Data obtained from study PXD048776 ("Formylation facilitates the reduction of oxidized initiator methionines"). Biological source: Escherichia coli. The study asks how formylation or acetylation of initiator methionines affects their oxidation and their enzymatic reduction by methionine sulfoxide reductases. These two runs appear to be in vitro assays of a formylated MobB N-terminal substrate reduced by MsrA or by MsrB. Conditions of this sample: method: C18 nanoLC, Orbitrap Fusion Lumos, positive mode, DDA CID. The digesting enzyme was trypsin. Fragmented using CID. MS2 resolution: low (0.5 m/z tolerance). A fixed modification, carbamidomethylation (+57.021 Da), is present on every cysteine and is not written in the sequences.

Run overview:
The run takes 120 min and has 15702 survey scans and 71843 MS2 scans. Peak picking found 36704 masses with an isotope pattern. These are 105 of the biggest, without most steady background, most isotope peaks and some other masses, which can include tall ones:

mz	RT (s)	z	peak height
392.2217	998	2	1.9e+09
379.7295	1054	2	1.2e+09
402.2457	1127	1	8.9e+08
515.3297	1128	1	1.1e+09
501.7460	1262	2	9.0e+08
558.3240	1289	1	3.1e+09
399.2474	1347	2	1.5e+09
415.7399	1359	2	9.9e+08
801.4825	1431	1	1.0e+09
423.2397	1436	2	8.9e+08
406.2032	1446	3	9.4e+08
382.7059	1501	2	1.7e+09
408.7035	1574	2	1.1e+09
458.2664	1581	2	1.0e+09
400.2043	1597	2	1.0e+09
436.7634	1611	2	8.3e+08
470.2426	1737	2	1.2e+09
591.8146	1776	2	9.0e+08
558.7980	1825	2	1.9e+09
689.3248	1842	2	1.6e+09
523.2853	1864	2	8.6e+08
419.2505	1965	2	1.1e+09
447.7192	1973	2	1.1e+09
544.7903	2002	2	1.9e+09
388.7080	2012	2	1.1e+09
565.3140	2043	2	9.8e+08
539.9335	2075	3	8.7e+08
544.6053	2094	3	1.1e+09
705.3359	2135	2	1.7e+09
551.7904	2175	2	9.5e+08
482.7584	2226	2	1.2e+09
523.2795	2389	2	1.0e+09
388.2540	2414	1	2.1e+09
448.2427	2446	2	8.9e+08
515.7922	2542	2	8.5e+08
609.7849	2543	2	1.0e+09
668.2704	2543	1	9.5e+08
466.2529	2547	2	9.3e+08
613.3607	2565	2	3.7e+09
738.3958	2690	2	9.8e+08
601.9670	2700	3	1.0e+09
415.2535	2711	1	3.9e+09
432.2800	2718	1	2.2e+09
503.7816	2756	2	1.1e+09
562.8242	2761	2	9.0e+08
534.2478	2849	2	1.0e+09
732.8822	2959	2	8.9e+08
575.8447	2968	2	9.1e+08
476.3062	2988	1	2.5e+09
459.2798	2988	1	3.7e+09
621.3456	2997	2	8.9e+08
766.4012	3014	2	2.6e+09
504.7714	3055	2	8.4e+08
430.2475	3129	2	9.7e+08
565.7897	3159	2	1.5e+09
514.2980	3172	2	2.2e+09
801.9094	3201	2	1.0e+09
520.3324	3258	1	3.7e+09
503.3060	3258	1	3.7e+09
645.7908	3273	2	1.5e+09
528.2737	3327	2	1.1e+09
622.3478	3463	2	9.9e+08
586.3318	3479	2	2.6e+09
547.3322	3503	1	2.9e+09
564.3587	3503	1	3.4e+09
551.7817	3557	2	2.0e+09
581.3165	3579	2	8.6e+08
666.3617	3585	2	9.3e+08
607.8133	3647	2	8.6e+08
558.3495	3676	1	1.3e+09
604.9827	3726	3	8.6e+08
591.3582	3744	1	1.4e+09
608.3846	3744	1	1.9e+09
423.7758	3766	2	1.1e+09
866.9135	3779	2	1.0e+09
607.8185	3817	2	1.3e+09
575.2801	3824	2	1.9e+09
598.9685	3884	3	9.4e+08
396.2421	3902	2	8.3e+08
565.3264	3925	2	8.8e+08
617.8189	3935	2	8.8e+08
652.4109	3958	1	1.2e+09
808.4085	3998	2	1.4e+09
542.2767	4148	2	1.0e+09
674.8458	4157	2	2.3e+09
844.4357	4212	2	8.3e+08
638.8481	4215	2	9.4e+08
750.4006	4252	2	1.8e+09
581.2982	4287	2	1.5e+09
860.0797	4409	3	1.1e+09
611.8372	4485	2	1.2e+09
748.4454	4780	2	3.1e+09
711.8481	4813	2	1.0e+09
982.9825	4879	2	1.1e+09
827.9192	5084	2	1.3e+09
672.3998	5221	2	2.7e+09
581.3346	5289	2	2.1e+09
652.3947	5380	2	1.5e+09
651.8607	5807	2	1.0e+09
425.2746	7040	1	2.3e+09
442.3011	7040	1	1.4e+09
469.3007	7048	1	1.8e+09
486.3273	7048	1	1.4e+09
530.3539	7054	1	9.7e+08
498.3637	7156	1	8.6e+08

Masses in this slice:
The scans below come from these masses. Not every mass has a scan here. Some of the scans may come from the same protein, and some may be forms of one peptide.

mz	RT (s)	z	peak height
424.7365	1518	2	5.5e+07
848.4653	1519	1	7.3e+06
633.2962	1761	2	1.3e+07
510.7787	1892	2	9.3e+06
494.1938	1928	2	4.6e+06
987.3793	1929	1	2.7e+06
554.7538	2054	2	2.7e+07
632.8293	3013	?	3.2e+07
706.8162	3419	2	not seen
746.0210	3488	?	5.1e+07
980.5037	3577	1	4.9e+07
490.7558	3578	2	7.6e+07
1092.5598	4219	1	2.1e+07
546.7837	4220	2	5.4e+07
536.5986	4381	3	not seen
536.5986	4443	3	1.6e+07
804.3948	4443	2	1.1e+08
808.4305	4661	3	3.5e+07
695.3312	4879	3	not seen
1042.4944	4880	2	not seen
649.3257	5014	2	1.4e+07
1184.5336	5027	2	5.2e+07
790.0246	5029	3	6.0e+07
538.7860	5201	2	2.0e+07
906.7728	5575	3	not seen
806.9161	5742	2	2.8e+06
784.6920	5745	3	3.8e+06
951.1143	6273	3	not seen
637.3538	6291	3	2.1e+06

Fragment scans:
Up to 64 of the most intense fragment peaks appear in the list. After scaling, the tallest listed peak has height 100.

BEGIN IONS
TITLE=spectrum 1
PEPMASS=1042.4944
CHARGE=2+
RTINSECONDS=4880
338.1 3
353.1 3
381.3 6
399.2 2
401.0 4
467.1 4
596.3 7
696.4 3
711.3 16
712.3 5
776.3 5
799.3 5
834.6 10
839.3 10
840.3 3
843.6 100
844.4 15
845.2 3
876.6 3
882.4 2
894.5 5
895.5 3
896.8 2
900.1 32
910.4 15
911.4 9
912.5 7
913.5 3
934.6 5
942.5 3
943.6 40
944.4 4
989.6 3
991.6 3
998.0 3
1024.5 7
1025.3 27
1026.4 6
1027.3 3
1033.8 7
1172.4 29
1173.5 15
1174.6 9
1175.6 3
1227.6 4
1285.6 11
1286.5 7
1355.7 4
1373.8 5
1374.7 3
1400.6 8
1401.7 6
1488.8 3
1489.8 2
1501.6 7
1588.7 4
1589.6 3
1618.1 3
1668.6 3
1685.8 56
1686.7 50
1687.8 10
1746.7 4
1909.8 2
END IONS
Identified fragments:
mz,ion
338.1,y2 +YR
467.1,y3 +E
596.3,y4 +E
711.3,y5 +D
839.3,y6 +Q
910.4,y7 +A
1025.3,y8 +D
1172.4,y9 +F
1285.6,y10 +I
1400.6,y11 +D
1501.6,y12 +T
1588.7,y13 +S
1685.8,y14 +P
843.6,y14(2+)
900.1,y15(2+) +L
943.6,y16(2+) +S
399.2,b4
799.3,b8
912.5,b9 +I
1174.6,b11 +FD
1373.8,b13 +AQ
1488.8,b14 +D
1746.7,b16 +EE
1909.8,b17 +Y
1668.6,y14-NH3
834.6,y14-H2O(2+)
381.3,b4-H2O
894.5,b9-H2O
1227.6,b12-H2O
1355.7,b13-H2O
712.3,y5 M+1
840.3,y6 M+1
895.5,b9-H2O M+1
911.4,y7 M+1
913.5,b9 M+1
1026.4,y8 M+1
1173.5,y9 M+1
1175.6,b11 M+1
1286.5,y10 M+1
1374.7,b13 M+1
1401.7,y11 M+1
1489.8,b14 M+1
1589.6,y13 M+1
1686.7,y14 M+1
Sequences that fit:
#1 VVSLPSTDIFDAQDEEYR (prob. 0.99)

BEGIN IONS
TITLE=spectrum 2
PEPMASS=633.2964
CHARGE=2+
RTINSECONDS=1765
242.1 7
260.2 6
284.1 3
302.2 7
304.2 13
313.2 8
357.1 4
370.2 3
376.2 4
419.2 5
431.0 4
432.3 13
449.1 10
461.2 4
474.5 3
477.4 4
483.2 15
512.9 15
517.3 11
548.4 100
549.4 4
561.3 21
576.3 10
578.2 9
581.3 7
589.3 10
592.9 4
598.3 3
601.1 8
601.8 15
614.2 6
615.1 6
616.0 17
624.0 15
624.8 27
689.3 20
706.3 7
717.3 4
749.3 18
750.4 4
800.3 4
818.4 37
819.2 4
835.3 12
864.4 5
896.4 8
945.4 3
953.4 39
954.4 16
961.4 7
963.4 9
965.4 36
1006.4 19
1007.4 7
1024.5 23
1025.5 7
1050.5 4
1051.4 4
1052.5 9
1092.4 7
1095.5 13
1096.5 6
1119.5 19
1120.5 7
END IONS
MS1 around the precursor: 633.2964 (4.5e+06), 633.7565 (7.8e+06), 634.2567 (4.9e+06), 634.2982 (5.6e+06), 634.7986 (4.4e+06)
Identified fragments:
mz,ion
260.2,y2 +LK
749.3,y6
896.4,y7 +M(+15.99)
953.4,y8 +G
1024.5,y9 +A
512.9,y9(2+)
1095.5,y10 +A
548.4,y10(2+)
242.1,b3 +AVA
313.2,b4 +A
370.2,b5 +G
517.3,b6 +M(+15.99)
1006.4,b10
1119.5,b11 +L
614.2,b7-NH3
750.4,y6 M+1
954.4,y8 M+1
1025.5,y9 M+1
1096.5,y10 M+1
1120.5,b11 M+1
Sequences that fit:
#1 AVAAGM(+15.99)NPM(+31.99)DLK (prob. 0.85)

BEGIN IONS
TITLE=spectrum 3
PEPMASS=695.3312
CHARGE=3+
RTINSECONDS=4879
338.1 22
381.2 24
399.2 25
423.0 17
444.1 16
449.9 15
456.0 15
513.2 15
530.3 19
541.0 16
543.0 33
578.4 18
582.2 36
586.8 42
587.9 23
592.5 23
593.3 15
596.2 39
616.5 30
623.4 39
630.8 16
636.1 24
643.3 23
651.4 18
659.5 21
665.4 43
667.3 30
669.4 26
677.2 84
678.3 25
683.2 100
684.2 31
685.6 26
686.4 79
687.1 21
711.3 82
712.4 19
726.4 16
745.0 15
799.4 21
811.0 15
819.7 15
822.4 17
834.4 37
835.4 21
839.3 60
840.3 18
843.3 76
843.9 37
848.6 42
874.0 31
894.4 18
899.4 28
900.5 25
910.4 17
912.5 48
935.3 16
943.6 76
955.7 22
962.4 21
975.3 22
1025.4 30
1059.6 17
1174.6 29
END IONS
The same neutral mass as scan 1, in a different charge state and at about the same time. Recurring here: scan 1's y2, y4, y5, y6, y7, y8, y14(2+) and y16(2+).
Identified fragments:
mz,ion
338.1,y2 +YR
596.2,y4 +EE
711.3,y5 +D
839.3,y6 +Q
910.4,y7 +A
1025.4,y8 +D
513.2,y8(2+)
586.8,y9(2+) +F
643.3,y10(2+) +I
843.3,y14(2+)
943.6,y16(2+) +SL
399.2,b4
799.4,b8
912.5,b9 +I
1059.6,b10 +F
530.3,b10(2+)
1174.6,b11 +D
623.4,b12(2+) +A
745.0,b14(2+) +QD
874.0,b16(2+) +EE
955.7,b17(2+) +Y
822.4,y6-NH3
381.2,b4-H2O
712.4,y5 M+1
840.3,y6 M+1
Sequences that fit:
#1 VVSLPSTDIFDAQDEEYR (prob. 0.99)

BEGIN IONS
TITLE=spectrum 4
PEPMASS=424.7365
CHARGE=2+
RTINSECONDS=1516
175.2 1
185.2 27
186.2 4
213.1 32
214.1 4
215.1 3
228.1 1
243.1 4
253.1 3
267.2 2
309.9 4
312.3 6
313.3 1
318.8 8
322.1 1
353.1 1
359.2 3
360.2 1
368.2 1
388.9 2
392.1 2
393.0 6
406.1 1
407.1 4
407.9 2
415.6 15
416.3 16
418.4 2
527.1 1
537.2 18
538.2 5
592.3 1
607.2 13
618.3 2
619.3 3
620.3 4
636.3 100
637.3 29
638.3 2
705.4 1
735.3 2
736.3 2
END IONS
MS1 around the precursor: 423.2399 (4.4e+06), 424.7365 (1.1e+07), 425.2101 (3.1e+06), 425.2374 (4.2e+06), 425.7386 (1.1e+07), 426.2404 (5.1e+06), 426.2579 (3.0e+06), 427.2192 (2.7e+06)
Identified fragments:
mz,ion
537.2,y4
636.3,y5 +V
318.8,y5(2+)
213.1,b2 +LV
312.3,b3 +V
618.3,y5-H2O
619.3,y5-NH3
185.2,a2
415.6,p-H2O(2+)
538.2,y4 M+1
637.3,y5 M+1
Sequences that fit:
#1 LVVNTM(+15.99)R (prob. 0.99)

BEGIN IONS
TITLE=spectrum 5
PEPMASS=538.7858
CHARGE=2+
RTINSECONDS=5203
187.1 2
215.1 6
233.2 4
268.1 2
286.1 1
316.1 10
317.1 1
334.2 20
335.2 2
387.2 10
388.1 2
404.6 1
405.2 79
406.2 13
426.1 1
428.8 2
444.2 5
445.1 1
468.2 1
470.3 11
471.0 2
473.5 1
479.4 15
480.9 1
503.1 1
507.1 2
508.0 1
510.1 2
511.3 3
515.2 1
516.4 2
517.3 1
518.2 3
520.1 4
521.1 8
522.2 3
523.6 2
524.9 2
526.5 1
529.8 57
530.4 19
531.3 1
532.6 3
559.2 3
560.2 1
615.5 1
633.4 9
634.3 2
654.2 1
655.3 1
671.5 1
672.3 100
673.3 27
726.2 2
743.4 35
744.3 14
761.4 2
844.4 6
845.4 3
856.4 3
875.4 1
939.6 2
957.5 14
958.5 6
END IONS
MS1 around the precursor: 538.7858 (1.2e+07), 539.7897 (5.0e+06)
Identified fragments:
mz,ion
233.2,y2 +LT
334.2,y3 +T
405.2,y4 +A
518.2,y5 +I
633.4,y6 +D
316.1,b3 +AML
444.2,b4 +Q
559.2,b5 +D
672.3,b6 +I
743.4,b7 +A
844.4,b8 +T
957.5,b9 +L
215.1,y2-H2O
387.2,y4-H2O
856.4,y8-H2O
529.8,p-H2O(2+)
388.1,y4-H2O M+1
406.2,y4 M+1
445.1,b4 M+1
560.2,b5 M+1
634.3,y6 M+1
673.3,b6 M+1
845.4,b8 M+1
958.5,b9 M+1
Sequences that fit:
#1 AMLQDIATLT (prob. 0.99)

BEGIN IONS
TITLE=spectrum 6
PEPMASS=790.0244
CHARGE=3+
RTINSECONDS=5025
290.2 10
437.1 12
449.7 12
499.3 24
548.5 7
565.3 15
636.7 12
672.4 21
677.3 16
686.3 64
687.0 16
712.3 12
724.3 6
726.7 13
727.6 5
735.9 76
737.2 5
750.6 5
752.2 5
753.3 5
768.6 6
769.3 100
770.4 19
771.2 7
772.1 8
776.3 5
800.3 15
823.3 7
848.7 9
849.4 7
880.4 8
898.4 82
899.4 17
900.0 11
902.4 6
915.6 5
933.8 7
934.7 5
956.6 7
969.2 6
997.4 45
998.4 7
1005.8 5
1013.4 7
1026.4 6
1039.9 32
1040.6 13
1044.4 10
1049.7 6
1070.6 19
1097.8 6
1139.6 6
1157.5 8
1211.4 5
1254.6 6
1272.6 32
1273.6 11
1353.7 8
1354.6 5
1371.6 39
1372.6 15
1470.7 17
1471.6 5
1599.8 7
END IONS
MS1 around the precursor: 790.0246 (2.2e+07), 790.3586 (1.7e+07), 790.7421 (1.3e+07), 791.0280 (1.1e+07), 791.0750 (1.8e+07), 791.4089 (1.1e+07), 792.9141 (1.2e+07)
Identified fragments:
mz,ion
290.2,y2 +DR
437.1,y3 +F
565.3,y4 +Q
712.3,y5 +M(+15.99)
769.3,y6 +G
898.4,y7 +E
449.7,y7(2+)
997.4,y8 +V
499.3,y8(2+)
1211.4,y10 +DV
848.7,y14(2+)
933.8,y16(2+) +GL
1070.6,y19(2+) +DGT
672.4,b7
800.3,b8 +Q
1044.4,b10 +DE
1157.5,b11 +L
1272.6,b12 +D
636.7,b12(2+)
1371.6,b13 +V
686.3,b13(2+)
1470.7,b14 +V
735.9,b14(2+)
1599.8,b15 +E
902.4,b17(2+) +GM(+15.99)
1039.9,b19(2+) +QF
752.2,y6-NH3
880.4,y7-H2O
1026.4,b10-H2O
1254.6,b12-H2O
1353.7,b13-H2O
677.3,b13-H2O(2+)
770.4,y6 M+1
899.4,y7 M+1
998.4,y8 M+1
1273.6,b12 M+1
1372.6,b13 M+1
1471.6,b14 M+1
Sequences that fit:
#1 VEDGTGLQDELDVVEGM(+15.99)QFDR (prob. 0.99)

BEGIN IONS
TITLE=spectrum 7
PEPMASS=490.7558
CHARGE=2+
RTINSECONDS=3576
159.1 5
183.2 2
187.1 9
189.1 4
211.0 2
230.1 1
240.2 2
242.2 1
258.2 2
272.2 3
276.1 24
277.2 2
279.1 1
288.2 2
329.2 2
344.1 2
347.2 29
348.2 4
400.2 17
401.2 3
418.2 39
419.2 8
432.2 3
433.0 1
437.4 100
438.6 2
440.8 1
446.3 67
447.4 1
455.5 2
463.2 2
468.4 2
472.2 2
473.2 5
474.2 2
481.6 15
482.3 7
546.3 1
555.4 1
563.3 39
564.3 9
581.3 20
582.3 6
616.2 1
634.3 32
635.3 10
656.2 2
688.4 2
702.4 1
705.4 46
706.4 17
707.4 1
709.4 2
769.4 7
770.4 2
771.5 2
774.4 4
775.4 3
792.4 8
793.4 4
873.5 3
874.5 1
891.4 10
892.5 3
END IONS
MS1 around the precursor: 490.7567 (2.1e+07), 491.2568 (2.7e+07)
Identified fragments:
mz,ion
189.1,y2 +VA
276.1,y3 +S
347.2,y4 +A
418.2,y5 +A
581.3,y6 +Y
159.1,b2 +SA
272.2,b3 +L
400.2,b4 +Q
563.3,b5 +Y
634.3,b6 +A
705.4,b7 +A
792.4,b8 +S
891.4,b9 +V
258.2,y3-H2O
774.4,b8-H2O
873.5,b9-H2O
481.6,p-H2O(2+)
401.2,b4 M+1
419.2,y5 M+1
564.3,b5 M+1
582.3,y6 M+1
635.3,b6 M+1
706.4,b7 M+1
793.4,b8 M+1
892.5,b9 M+1
Sequences that fit:
#1 SALQYAASVA (prob. 0.99)

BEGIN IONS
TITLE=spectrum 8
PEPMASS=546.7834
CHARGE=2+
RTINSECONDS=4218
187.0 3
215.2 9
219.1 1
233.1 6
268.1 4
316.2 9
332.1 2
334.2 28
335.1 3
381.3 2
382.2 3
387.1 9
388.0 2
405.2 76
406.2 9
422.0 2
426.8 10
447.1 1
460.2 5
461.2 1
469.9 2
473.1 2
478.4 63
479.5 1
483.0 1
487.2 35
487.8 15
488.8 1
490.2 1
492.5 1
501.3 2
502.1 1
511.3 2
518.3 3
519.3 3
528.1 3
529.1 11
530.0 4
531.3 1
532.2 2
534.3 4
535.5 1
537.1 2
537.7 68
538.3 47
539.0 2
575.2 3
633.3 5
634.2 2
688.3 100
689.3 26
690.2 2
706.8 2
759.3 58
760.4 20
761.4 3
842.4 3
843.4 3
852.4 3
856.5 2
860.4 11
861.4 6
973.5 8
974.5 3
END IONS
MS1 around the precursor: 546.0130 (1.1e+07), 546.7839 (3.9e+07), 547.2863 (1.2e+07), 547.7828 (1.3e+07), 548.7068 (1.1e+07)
Against scan 5, the neutral mass is about 16.00 Da heavier. Shared peaks include scan 5's y2, y3, y4, y5 and y6. Shifted by that mass: that scan's b4 to 460.2, b5 to 575.2, b6 to 688.3, b7 to 759.3, b8 to 860.4.
Identified fragments:
mz,ion
233.1,y2 +LT
334.2,y3 +T
405.2,y4 +A
518.3,y5 +I
633.3,y6 +D
460.2,b4
575.2,b5 +D
688.3,b6 +I
759.3,b7 +A
860.4,b8 +T
973.5,b9 +L
215.2,y2-H2O
316.2,y3-H2O
387.1,y4-H2O
856.5,y8-H2O
842.4,b8-H2O
537.7,p-H2O(2+)
388.0,y4-H2O M+1
406.2,y4 M+1
461.2,b4 M+1
634.2,y6 M+1
689.3,b6 M+1
760.4,b7 M+1
861.4,b8 M+1
974.5,b9 M+1
Sequences that fit:
#1 AM(+15.99)LQDIATLT (prob. 0.99)

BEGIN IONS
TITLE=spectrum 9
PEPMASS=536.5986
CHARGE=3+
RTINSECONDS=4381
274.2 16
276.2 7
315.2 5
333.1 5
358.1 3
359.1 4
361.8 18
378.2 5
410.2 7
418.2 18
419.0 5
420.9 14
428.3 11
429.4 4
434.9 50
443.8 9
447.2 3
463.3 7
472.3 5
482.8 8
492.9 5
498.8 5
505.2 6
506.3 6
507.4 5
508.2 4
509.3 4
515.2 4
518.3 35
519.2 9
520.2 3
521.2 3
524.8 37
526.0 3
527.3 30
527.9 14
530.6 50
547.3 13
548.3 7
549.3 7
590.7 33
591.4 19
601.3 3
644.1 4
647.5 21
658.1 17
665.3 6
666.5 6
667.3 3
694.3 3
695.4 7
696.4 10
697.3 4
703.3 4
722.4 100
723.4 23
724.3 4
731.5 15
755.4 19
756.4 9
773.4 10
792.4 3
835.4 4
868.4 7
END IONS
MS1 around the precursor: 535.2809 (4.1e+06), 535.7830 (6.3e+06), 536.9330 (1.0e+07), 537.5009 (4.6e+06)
Identified fragments:
mz,ion
276.2,y2 +EK
518.3,y4 +EL
665.3,y5 +M(+15.99)
722.4,y6 +G
361.8,y6(2+)
835.4,y7 +I
418.2,y7(2+)
482.8,y8(2+) +E
547.3,y9(2+) +E
590.7,y10(2+) +S
647.5,y11(2+) +I
315.2,b4
428.3,b5 +I
515.2,b6 +S
773.4,b8 +EE
443.8,b9(2+) +I
731.5,b14(2+)
755.4,b8-H2O
434.9,b9-H2O(2+)
530.6,p-H2O(3+)
429.4,b5 M+1
519.2,y4 M+1
723.4,y6 M+1
756.4,b8-H2O M+1
Sequences that fit:
#1 GGTVISEEIGM(+15.99)ELEK (prob. 0.99)

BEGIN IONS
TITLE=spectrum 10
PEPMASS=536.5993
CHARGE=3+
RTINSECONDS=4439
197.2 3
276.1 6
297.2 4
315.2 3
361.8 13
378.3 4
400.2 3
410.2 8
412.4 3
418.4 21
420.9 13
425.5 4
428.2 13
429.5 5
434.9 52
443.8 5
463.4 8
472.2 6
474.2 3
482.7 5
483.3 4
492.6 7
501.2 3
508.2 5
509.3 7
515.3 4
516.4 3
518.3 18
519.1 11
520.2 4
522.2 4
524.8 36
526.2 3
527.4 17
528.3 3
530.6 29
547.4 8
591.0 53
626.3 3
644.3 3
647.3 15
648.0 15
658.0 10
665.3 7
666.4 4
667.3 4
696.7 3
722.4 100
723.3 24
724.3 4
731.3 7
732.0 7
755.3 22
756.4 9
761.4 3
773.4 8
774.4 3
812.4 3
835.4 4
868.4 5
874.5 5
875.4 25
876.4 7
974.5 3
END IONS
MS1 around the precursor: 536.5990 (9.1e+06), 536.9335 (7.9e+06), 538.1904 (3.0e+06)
The same precursor as scan 9. The peaks in common include that scan's y4, y5, y6, y6(2+), y7, y7(2+), y9(2+) and y10(2+).
Identified fragments:
mz,ion
276.1,y2 +EK
518.3,y4 +EL
665.3,y5 +M(+15.99)
722.4,y6 +G
361.8,y6(2+)
835.4,y7 +I
418.4,y7(2+)
547.4,y9(2+) +EE
591.0,y10(2+) +S
315.2,b4
428.2,b5 +I
515.3,b6 +S
644.3,b7 +E
773.4,b8 +E
297.2,b4-H2O
755.3,b8-H2O
434.9,b9-H2O(2+)
463.4,b10-H2O(2+)
658.0,b13-H2O(2+)
647.3,y11(2+) or y5-H2O
530.6,p-H2O(3+)
723.3,y6 M+1
756.4,b8-H2O M+1
774.4,b8 M+1
Sequences that fit:
#1 GGTVISEEIGM(+15.99)ELEK (prob. 0.99)

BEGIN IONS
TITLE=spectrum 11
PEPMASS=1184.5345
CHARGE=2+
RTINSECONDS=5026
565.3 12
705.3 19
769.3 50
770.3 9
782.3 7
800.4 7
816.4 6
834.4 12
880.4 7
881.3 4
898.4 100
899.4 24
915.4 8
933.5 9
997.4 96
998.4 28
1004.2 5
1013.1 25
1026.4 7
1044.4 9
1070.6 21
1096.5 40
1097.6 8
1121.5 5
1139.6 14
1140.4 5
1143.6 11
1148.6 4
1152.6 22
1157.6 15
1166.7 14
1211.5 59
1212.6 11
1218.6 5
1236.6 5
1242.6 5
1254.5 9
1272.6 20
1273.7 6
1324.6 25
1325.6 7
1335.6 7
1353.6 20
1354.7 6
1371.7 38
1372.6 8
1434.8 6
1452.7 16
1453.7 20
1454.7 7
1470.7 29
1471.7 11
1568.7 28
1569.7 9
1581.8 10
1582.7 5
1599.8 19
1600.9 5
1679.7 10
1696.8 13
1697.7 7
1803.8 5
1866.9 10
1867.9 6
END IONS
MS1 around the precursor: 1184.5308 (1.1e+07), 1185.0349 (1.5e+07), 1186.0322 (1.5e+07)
The same neutral mass as scan 6, in a different charge state and at about the same time. Shared peaks include that scan's b14, b15, y4, y6, y7, y8, y10 and y19(2+).
Identified fragments:
mz,ion
565.3,y4
769.3,y6 +GM(+15.99)
898.4,y7 +E
997.4,y8 +V
1096.5,y9 +V
1211.5,y10 +D
1324.6,y11 +L
1453.7,y12 +E
1568.7,y13 +D
1696.8,y14 +Q
1866.9,y16 +GL
1013.1,y18(2+) +GT
1070.6,y19(2+) +D
800.4,b8
915.4,b9 +D
1044.4,b10 +E
1157.6,b11 +L
1272.6,b12 +D
1371.7,b13 +V
1470.7,b14 +V
1599.8,b15 +E
1803.8,b17 +GM(+15.99)
880.4,y7-H2O
1679.7,y14-NH3
782.3,b8-H2O
1026.4,b10-H2O
1139.6,b11-H2O
1254.5,b12-H2O
1353.6,b13-H2O
1452.7,b14-H2O
1581.8,b15-H2O
770.3,y6 M+1
899.4,y7 M+1
998.4,y8 M+1
1097.6,y9 M+1
1212.6,y10 M+1
1273.7,b12 M+1
1325.6,y11 M+1
1372.6,b13 M+1
1454.7,y12 M+1
1471.7,b14 M+1
1569.7,y13 M+1
1600.9,b15 M+1
1697.7,y14 M+1
1867.9,y16 M+1
Sequences that fit:
#1 VEDGTGLQDELDVVEGM(+15.99)QFDR (prob. 0.99)

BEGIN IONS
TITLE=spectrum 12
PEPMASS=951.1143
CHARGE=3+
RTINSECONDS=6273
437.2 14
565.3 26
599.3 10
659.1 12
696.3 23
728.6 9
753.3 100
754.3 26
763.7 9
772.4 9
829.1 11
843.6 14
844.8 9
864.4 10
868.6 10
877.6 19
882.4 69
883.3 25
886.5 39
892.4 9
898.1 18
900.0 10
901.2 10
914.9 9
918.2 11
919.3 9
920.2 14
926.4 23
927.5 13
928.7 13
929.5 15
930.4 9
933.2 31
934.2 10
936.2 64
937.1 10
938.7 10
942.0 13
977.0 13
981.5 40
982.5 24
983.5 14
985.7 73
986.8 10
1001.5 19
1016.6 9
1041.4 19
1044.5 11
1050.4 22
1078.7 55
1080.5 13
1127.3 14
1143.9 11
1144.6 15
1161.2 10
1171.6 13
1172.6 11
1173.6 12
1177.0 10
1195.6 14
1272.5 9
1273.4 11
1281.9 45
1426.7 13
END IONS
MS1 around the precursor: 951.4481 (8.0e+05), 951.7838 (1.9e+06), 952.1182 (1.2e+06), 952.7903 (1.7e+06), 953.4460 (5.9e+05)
Relative to scan 6, this peptide measures about 483.27 Da heavier. The peaks in common include that scan's y3 and y4. Shifted by that mass, divided by the ion's charge: that scan's b19(2+) to 1281.9 (b24(2+) here), y5 to 1195.6 (y10 here).
Identified fragments:
mz,ion
437.2,y3 +FDR
565.3,y4 +Q
696.3,y5 +M
753.3,y6 +G
882.4,y7 +E
981.5,y8 +V
1080.5,y9 +V
1195.6,y10 +D
926.4,y16(2+)
1127.3,y20(2+)
599.3,b6
1001.5,b10
1171.6,b12 +GL
772.4,b15(2+) +QDE
829.1,b16(2+) +L
886.5,b17(2+) +D
936.2,b18(2+) +V
985.7,b19(2+) +V
1078.7,b21(2+) +EG
1281.9,b24(2+) +MQF
864.4,y7-H2O
877.6,b17-H2O(2+)
754.3,y6 M+1
883.3,y7 M+1
982.5,y8 M+1
1172.6,b12 M+1
Sequences that fit:
#1 EGVITVEDGTGLQDELDVVEGMQFDR (prob. 0.99)

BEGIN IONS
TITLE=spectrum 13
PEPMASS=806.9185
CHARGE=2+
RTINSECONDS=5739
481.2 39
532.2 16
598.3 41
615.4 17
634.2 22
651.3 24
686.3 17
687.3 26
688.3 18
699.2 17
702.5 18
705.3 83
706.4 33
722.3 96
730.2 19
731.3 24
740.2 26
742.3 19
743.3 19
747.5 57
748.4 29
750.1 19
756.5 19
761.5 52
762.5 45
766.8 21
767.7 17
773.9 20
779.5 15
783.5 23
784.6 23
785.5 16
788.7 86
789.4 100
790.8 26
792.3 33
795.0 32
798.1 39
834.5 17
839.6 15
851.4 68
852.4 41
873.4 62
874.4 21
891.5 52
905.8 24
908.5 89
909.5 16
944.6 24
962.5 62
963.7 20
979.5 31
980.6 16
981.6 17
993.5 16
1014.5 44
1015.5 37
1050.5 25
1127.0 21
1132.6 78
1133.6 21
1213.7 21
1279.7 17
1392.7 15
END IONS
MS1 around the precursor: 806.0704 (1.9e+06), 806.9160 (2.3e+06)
Against scan 7, this peptide measures about 632.33 Da heavier. Recurring here: that scan's b6, b7, b8 and b9. Moved by the same mass: that scan's y3 to 908.5 (y9 here), y4 to 979.5 (y10 here), y5 to 1050.5 (y11 here), y6 to 1213.7 (y12 here).
Identified fragments:
mz,ion
481.2,y4
651.3,y6 +GL
722.3,y7 +A
908.5,y9 +SV
979.5,y10 +A
1050.5,y11 +A
1213.7,y12 +Y
634.2,b6
705.3,b7 +A
792.3,b8 +S
891.5,b9 +V
962.5,b10 +A
1132.6,b12 +GL
1279.7,b13 +M(+15.99)
1392.7,b14 +I
687.3,b7-H2O
873.4,b9-H2O
944.6,b10-H2O
798.1,p-H2O(2+)
706.4,b7 M+1
874.4,b9-H2O M+1
909.5,y9 M+1
963.7,b10 M+1
980.6,y10 M+1
1133.6,b12 M+1
Sequences that fit:
#1 SALQYAASVAGLM(+15.99)ITT (prob. 0.99)

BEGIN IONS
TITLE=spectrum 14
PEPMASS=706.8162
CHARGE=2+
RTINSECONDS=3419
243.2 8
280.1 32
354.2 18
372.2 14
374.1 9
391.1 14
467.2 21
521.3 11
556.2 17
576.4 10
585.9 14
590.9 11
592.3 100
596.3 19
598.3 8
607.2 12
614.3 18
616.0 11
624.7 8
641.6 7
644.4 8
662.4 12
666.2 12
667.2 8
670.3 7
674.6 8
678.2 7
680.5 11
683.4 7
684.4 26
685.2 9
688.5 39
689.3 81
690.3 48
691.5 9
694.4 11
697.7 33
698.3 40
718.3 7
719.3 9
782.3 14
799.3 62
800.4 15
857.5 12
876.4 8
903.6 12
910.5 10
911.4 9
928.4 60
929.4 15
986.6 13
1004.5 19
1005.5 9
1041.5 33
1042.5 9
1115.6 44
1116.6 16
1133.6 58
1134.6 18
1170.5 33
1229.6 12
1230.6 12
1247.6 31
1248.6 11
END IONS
Identified fragments:
mz,ion
280.1,y2 +NM(+15.99)
556.2,y4 +FE
684.4,y5 +K
799.3,y6 +D
928.4,y7 +E
1041.5,y8 +L
521.3,y8(2+)
1170.5,y9 +E
585.9,y9(2+)
243.2,b2 +EI
372.2,b3 +E
614.3,b5 +LE
857.5,b7 +DK
1004.5,b8 +F
1133.6,b9 +E
1247.6,b10 +N
391.1,y3-H2O
782.3,y6-NH3
354.2,b3-H2O
467.2,b4-H2O
596.3,b5-H2O
986.6,b8-H2O
1115.6,b9-H2O
1229.6,b10-H2O
1230.6,b10-NH3
697.7,p-H2O(2+)
685.2,y5 M+1
800.4,y6 M+1
929.4,y7 M+1
1005.5,b8 M+1
1042.5,y8 M+1
1134.6,b9 M+1
1248.6,b10 M+1
Sequences that fit:
#1 EIELEDKFENM(+15.99) (prob. 0.99)

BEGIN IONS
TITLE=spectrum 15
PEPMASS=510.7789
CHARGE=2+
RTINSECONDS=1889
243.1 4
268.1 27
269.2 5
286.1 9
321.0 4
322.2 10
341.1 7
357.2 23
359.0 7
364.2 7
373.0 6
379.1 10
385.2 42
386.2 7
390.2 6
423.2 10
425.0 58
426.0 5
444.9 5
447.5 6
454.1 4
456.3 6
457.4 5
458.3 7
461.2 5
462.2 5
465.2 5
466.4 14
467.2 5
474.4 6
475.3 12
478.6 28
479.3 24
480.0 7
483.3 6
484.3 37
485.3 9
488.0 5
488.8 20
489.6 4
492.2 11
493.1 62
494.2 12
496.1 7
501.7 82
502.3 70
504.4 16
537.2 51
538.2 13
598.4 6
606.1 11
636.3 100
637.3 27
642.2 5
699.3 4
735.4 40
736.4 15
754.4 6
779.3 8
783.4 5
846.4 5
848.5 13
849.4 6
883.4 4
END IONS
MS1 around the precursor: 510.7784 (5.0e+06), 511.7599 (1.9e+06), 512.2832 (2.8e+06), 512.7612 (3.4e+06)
Compared with scan 4, the neutral mass is about 172.08 Da heavier. Shared peaks include scan 4's y4 and y5. Moved by the same mass: that scan's b2 to 385.2 (b4 here), b3 to 484.3 (b5 here).
Identified fragments:
mz,ion
322.2,y2 +M(+15.99)R
423.2,y3 +T
537.2,y4 +N
636.3,y5 +V
735.4,y6 +V
848.5,y7 +L
425.0,y7(2+)
475.3,y8(2+) +T
286.1,b3 +ATL
385.2,b4 +V
484.3,b5 +V
598.4,b6 +N
699.3,b7 +T
846.4,b8 +M(+15.99)
268.1,b3-H2O
456.3,a5
466.4,b5-H2O or y8-H2O(2+)
501.7,p-H2O(2+)
386.2,b4 M+1
485.3,b5 M+1
538.2,y4 M+1
637.3,y5 M+1
736.4,y6 M+1
849.4,y7 M+1
Sequences that fit:
#1 ATLVVNTM(+15.99)R (prob. 0.99)

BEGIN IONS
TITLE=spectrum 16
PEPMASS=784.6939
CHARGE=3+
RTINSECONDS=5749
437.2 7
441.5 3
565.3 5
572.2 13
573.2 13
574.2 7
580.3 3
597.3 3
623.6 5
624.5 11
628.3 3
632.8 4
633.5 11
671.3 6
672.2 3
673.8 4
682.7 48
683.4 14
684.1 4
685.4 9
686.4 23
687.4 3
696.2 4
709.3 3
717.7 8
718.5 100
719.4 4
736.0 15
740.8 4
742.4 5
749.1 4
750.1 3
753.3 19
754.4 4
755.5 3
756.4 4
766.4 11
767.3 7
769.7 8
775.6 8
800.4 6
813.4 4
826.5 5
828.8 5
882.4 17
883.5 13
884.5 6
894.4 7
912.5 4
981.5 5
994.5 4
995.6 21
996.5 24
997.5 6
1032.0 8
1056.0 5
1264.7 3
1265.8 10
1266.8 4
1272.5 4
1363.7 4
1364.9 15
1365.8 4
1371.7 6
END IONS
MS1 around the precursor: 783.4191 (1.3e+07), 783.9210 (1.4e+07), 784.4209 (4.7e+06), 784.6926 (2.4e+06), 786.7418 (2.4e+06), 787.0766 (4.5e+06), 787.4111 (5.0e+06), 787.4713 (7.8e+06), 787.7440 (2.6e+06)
Compared with scan 6, the neutral mass is about 15.99 Da lighter. The peaks in common include that scan's b12, b13, b13(2+), b14(2+), y3 and y4. Moved by the same mass, divided by the ion's charge: that scan's b17(2+) to 894.4, b19(2+) to 1032.0, y5 to 696.2, y6 to 753.3, y7 to 882.4.
Identified fragments:
mz,ion
437.2,y3 +FDR
565.3,y4 +Q
696.2,y5 +M
753.3,y6 +G
882.4,y7 +E
981.5,y8 +V
1272.5,b12
1371.7,b13 +V
686.4,b13(2+)
736.0,b14(2+) +V
894.4,b17(2+) +EGM
1032.0,b19(2+) +QF
754.4,y6 M+1
Sequences that fit:
#1 VEDGTGLQDELDVVEGMQFDR (prob. 0.99)

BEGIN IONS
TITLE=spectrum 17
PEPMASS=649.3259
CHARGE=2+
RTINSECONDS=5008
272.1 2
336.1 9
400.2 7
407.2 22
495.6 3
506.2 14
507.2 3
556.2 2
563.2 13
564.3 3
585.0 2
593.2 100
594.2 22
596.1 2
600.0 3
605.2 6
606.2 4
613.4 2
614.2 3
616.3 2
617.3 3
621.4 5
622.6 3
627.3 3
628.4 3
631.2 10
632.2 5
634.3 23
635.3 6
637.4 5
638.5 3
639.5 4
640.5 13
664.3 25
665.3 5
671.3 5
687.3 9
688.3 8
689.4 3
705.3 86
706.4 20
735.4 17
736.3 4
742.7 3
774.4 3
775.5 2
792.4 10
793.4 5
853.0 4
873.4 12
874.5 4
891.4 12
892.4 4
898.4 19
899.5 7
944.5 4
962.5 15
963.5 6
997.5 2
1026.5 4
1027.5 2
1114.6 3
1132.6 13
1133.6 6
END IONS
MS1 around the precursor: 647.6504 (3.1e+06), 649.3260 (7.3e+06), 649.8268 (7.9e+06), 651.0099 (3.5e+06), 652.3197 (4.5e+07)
Relative to scan 13, this peptide measures about 315.19 Da lighter. The peaks in common include scan 13's b6, b7, b8, b9, b10 and b12. Shifted by that mass: scan 13's y6 to 336.1 (y3 here), y7 to 407.2 (y4 here), y9 to 593.2 (y6 here), y10 to 664.3 (y7 here), y11 to 735.4 (y8 here).
Identified fragments:
mz,ion
336.1,y3 +GLM(+15.99)
407.2,y4 +A
506.2,y5 +V
593.2,y6 +S
664.3,y7 +A
735.4,y8 +A
898.4,y9 +Y
1026.5,y10 +Q
272.1,b3 +SAL
400.2,b4 +Q
563.2,b5 +Y
634.3,b6 +A
705.3,b7 +A
792.4,b8 +S
891.4,b9 +V
962.5,b10 +A
1132.6,b12 +GL
616.3,b6-H2O
617.3,b6-NH3
687.3,b7-H2O
774.4,b8-H2O
873.4,b9-H2O
944.5,b10-H2O
1114.6,b12-H2O
640.5,p-H2O(2+)
507.2,y5 M+1
564.3,b5 M+1
594.2,y6 M+1
635.3,b6 M+1
665.3,y7 M+1
706.4,b7 M+1
736.3,y8 M+1
793.4,b8 M+1
892.4,b9 M+1
899.5,y9 M+1
963.5,b10 M+1
1027.5,y10 M+1
1133.6,b12 M+1
Sequences that fit:
#1 SALQYAASVAGLM(+15.99) (prob. 0.99)

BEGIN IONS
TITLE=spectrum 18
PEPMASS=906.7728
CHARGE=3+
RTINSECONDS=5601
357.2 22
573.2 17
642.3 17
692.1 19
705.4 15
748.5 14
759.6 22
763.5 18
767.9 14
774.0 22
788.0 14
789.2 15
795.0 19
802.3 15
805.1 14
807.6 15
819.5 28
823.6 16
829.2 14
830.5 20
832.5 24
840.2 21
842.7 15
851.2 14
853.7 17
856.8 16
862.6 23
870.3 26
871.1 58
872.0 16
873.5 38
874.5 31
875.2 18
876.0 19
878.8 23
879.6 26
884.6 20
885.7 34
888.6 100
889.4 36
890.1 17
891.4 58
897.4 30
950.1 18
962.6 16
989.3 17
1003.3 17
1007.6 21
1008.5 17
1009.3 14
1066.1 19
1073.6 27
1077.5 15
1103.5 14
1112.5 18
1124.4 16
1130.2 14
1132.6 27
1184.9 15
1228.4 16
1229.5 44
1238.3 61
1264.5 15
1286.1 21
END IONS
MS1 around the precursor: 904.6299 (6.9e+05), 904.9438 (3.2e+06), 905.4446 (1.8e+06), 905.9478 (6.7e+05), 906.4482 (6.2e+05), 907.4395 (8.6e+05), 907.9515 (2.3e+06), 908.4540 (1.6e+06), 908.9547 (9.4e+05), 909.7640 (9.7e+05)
Identified fragments:
mz,ion
357.2,y3 +LPK
573.2,y5 +TD
1124.4,y9
878.8,y15(2+)
1007.6,y18(2+) +SVA
705.4,b7
891.4,b9 +SV
962.6,b10 +A
1132.6,b12 +GL
862.6,b17(2+)
1073.6,b20(2+) +CM(+31.99)V
1238.3,b23(2+) +TDL
873.5,b9-H2O
Sequences that fit:
#1 SALQYAASVAGLM(+15.99)ITTECM(+31.99)VTDLPK (prob. 0.40)

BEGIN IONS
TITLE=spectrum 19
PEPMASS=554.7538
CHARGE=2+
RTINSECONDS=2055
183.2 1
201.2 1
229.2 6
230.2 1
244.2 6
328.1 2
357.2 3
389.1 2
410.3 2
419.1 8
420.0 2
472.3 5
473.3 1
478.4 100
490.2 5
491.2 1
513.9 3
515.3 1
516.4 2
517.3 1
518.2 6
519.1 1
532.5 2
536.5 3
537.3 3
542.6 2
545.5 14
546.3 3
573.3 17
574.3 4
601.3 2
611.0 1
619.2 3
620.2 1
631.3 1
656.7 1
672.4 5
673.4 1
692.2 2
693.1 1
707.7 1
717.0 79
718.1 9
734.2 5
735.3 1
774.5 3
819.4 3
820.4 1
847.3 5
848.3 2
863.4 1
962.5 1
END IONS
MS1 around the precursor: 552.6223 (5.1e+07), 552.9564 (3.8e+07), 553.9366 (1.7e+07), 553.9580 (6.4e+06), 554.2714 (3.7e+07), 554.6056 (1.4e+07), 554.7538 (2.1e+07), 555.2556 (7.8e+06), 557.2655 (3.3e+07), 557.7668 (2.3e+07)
Identified fragments:
mz,ion
244.2,y2 +PK
357.2,y3 +L
472.3,y4 +D
573.3,y5 +T
672.4,y6 +V
819.4,y7 +M(+15.99)
490.2,y8(2+) +C
419.1,b3-H2O
518.2,b4-H2O
619.2,b5-H2O
734.2,b6-H2O
847.3,b7-H2O
545.5,p-H2O(2+)
420.0,b3-H2O M+1
473.3,y4 M+1
519.1,b4-H2O M+1
574.3,y5 M+1
620.2,b5-H2O M+1
673.4,y6 M+1
735.3,b6-H2O M+1
820.4,y7 M+1
848.3,b7-H2O M+1
Sequences that fit:
#1 ECM(+15.99)VTDLPK (prob. 0.99)

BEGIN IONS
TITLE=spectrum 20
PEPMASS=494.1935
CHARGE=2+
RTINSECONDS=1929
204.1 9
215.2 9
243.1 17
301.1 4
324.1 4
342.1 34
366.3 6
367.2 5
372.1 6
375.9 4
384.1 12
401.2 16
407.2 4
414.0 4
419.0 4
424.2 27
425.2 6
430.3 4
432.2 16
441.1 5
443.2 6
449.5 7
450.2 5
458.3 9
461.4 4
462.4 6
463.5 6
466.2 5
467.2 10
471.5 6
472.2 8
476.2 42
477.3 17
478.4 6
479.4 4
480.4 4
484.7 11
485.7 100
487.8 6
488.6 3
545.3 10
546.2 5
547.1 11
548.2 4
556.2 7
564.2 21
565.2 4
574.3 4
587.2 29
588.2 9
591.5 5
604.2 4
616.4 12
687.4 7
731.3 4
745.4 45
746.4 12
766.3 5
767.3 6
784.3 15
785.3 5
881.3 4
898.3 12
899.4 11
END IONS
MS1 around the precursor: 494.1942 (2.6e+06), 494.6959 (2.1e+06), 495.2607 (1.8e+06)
Identified fragments:
mz,ion
204.1,y2 +NA
367.2,y3 +Y
424.2,y4 +G
587.2,y5 +Y
401.2,b5
564.2,b6 +Y
784.3,b8 +GY
898.3,b9 +N
407.2,y4-NH3
384.1,b5-NH3
547.1,b6-NH3
604.2,b7-NH3
766.3,b8-H2O
767.3,b8-NH3
881.3,b9-NH3
425.2,y4 M+1
548.2,b6-NH3 M+1
565.2,b6 M+1
588.2,y5 M+1
785.3,b8 M+1
Sequences that fit:
#1 GGDGNYGYNA (prob. 0.99)

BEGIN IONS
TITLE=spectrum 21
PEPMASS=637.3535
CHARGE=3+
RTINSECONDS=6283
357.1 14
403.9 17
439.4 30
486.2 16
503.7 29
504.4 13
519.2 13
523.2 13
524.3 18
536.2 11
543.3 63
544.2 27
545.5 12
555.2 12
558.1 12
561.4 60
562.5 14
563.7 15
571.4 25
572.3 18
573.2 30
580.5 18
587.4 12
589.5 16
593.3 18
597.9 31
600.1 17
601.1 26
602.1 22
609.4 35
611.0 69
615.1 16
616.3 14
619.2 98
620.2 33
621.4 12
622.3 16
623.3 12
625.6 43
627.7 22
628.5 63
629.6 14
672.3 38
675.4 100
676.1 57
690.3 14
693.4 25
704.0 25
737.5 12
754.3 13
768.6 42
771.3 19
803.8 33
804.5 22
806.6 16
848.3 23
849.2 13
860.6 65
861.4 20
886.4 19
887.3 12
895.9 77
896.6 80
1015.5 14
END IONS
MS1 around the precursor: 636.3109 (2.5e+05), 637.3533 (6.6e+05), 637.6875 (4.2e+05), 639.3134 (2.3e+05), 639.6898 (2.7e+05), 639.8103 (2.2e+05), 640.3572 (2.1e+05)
Identified fragments:
mz,ion
690.3,y7
580.5,b6
693.4,b7 +I
806.6,b8 +I
403.9,b8(2+)
439.4,b9(2+) +A
611.0,b12(2+) +EDV
675.4,b13(2+) +E
704.0,b14(2+) +G
768.6,b15(2+) +E
803.8,b16(2+) +A
860.6,b17(2+) +L
895.9,b18(2+) +A
486.2,y5-H2O
561.4,y6 or b11(2+)
Sequences that fit:
#1 AGKPLLIIAEDVEGEALAT (prob. 0.99)

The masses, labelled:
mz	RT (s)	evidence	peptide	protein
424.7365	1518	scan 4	LVVNTM(+15.99)R	groEL
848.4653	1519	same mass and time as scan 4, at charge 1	LVVNTM(+15.99)R	groEL
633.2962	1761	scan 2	AVAAGM(+15.99)NPM(+31.99)DLK	groEL
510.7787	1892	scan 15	ATLVVNTM(+15.99)R	groEL
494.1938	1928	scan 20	GGDGNYGYNA	groEL
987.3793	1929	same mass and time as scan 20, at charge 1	GGDGNYGYNA	groEL
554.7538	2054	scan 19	ECM(+15.99)VTDLPK	groEL
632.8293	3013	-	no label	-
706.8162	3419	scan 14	EIELEDKFENM(+15.99)	groEL
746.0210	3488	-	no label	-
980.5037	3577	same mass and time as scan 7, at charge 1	SALQYAASVA	groEL
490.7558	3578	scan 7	SALQYAASVA	groEL
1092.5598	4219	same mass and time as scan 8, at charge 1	AM(+15.99)LQDIATLT	groEL
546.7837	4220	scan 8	AM(+15.99)LQDIATLT	groEL
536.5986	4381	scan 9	GGTVISEEIGM(+15.99)ELEK	groEL
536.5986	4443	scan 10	GGTVISEEIGM(+15.99)ELEK	groEL
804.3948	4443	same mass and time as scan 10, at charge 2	GGTVISEEIGM(+15.99)ELEK	groEL
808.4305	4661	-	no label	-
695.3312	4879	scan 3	VVSLPSTDIFDAQDEEYR	tktB
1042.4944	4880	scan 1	VVSLPSTDIFDAQDEEYR	tktB
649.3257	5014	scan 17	SALQYAASVAGLM(+15.99)	groEL
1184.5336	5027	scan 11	VEDGTGLQDELDVVEGM(+15.99)QFDR	groEL
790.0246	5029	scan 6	VEDGTGLQDELDVVEGM(+15.99)QFDR	groEL
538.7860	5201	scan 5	AMLQDIATLT	groEL
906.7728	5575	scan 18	SALQYAASVAGLM(+15.99)ITTECM(+31.99)VTDLPK (only a guess)	groEL, if the peptide is right
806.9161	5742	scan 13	SALQYAASVAGLM(+15.99)ITT	groEL
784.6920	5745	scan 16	VEDGTGLQDELDVVEGMQFDR	groEL
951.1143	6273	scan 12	EGVITVEDGTGLQDELDVVEGMQFDR	groEL
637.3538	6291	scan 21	AGKPLLIIAEDVEGEALAT	groEL

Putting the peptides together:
- Scans 2, 4, 5, 6, 7, 8, 9, 10, 11, 12, 13, 14, 15, 16, 17, 19, 20 and 21: 14 peptides of Chaperonin GroEL (groEL, P0A6F7). These scans cover residues 59-69, 106-117, 172-197, 243-268, 287-311, 471-480 and 502-526 of its 548 residues. Scan 18 may belong here too.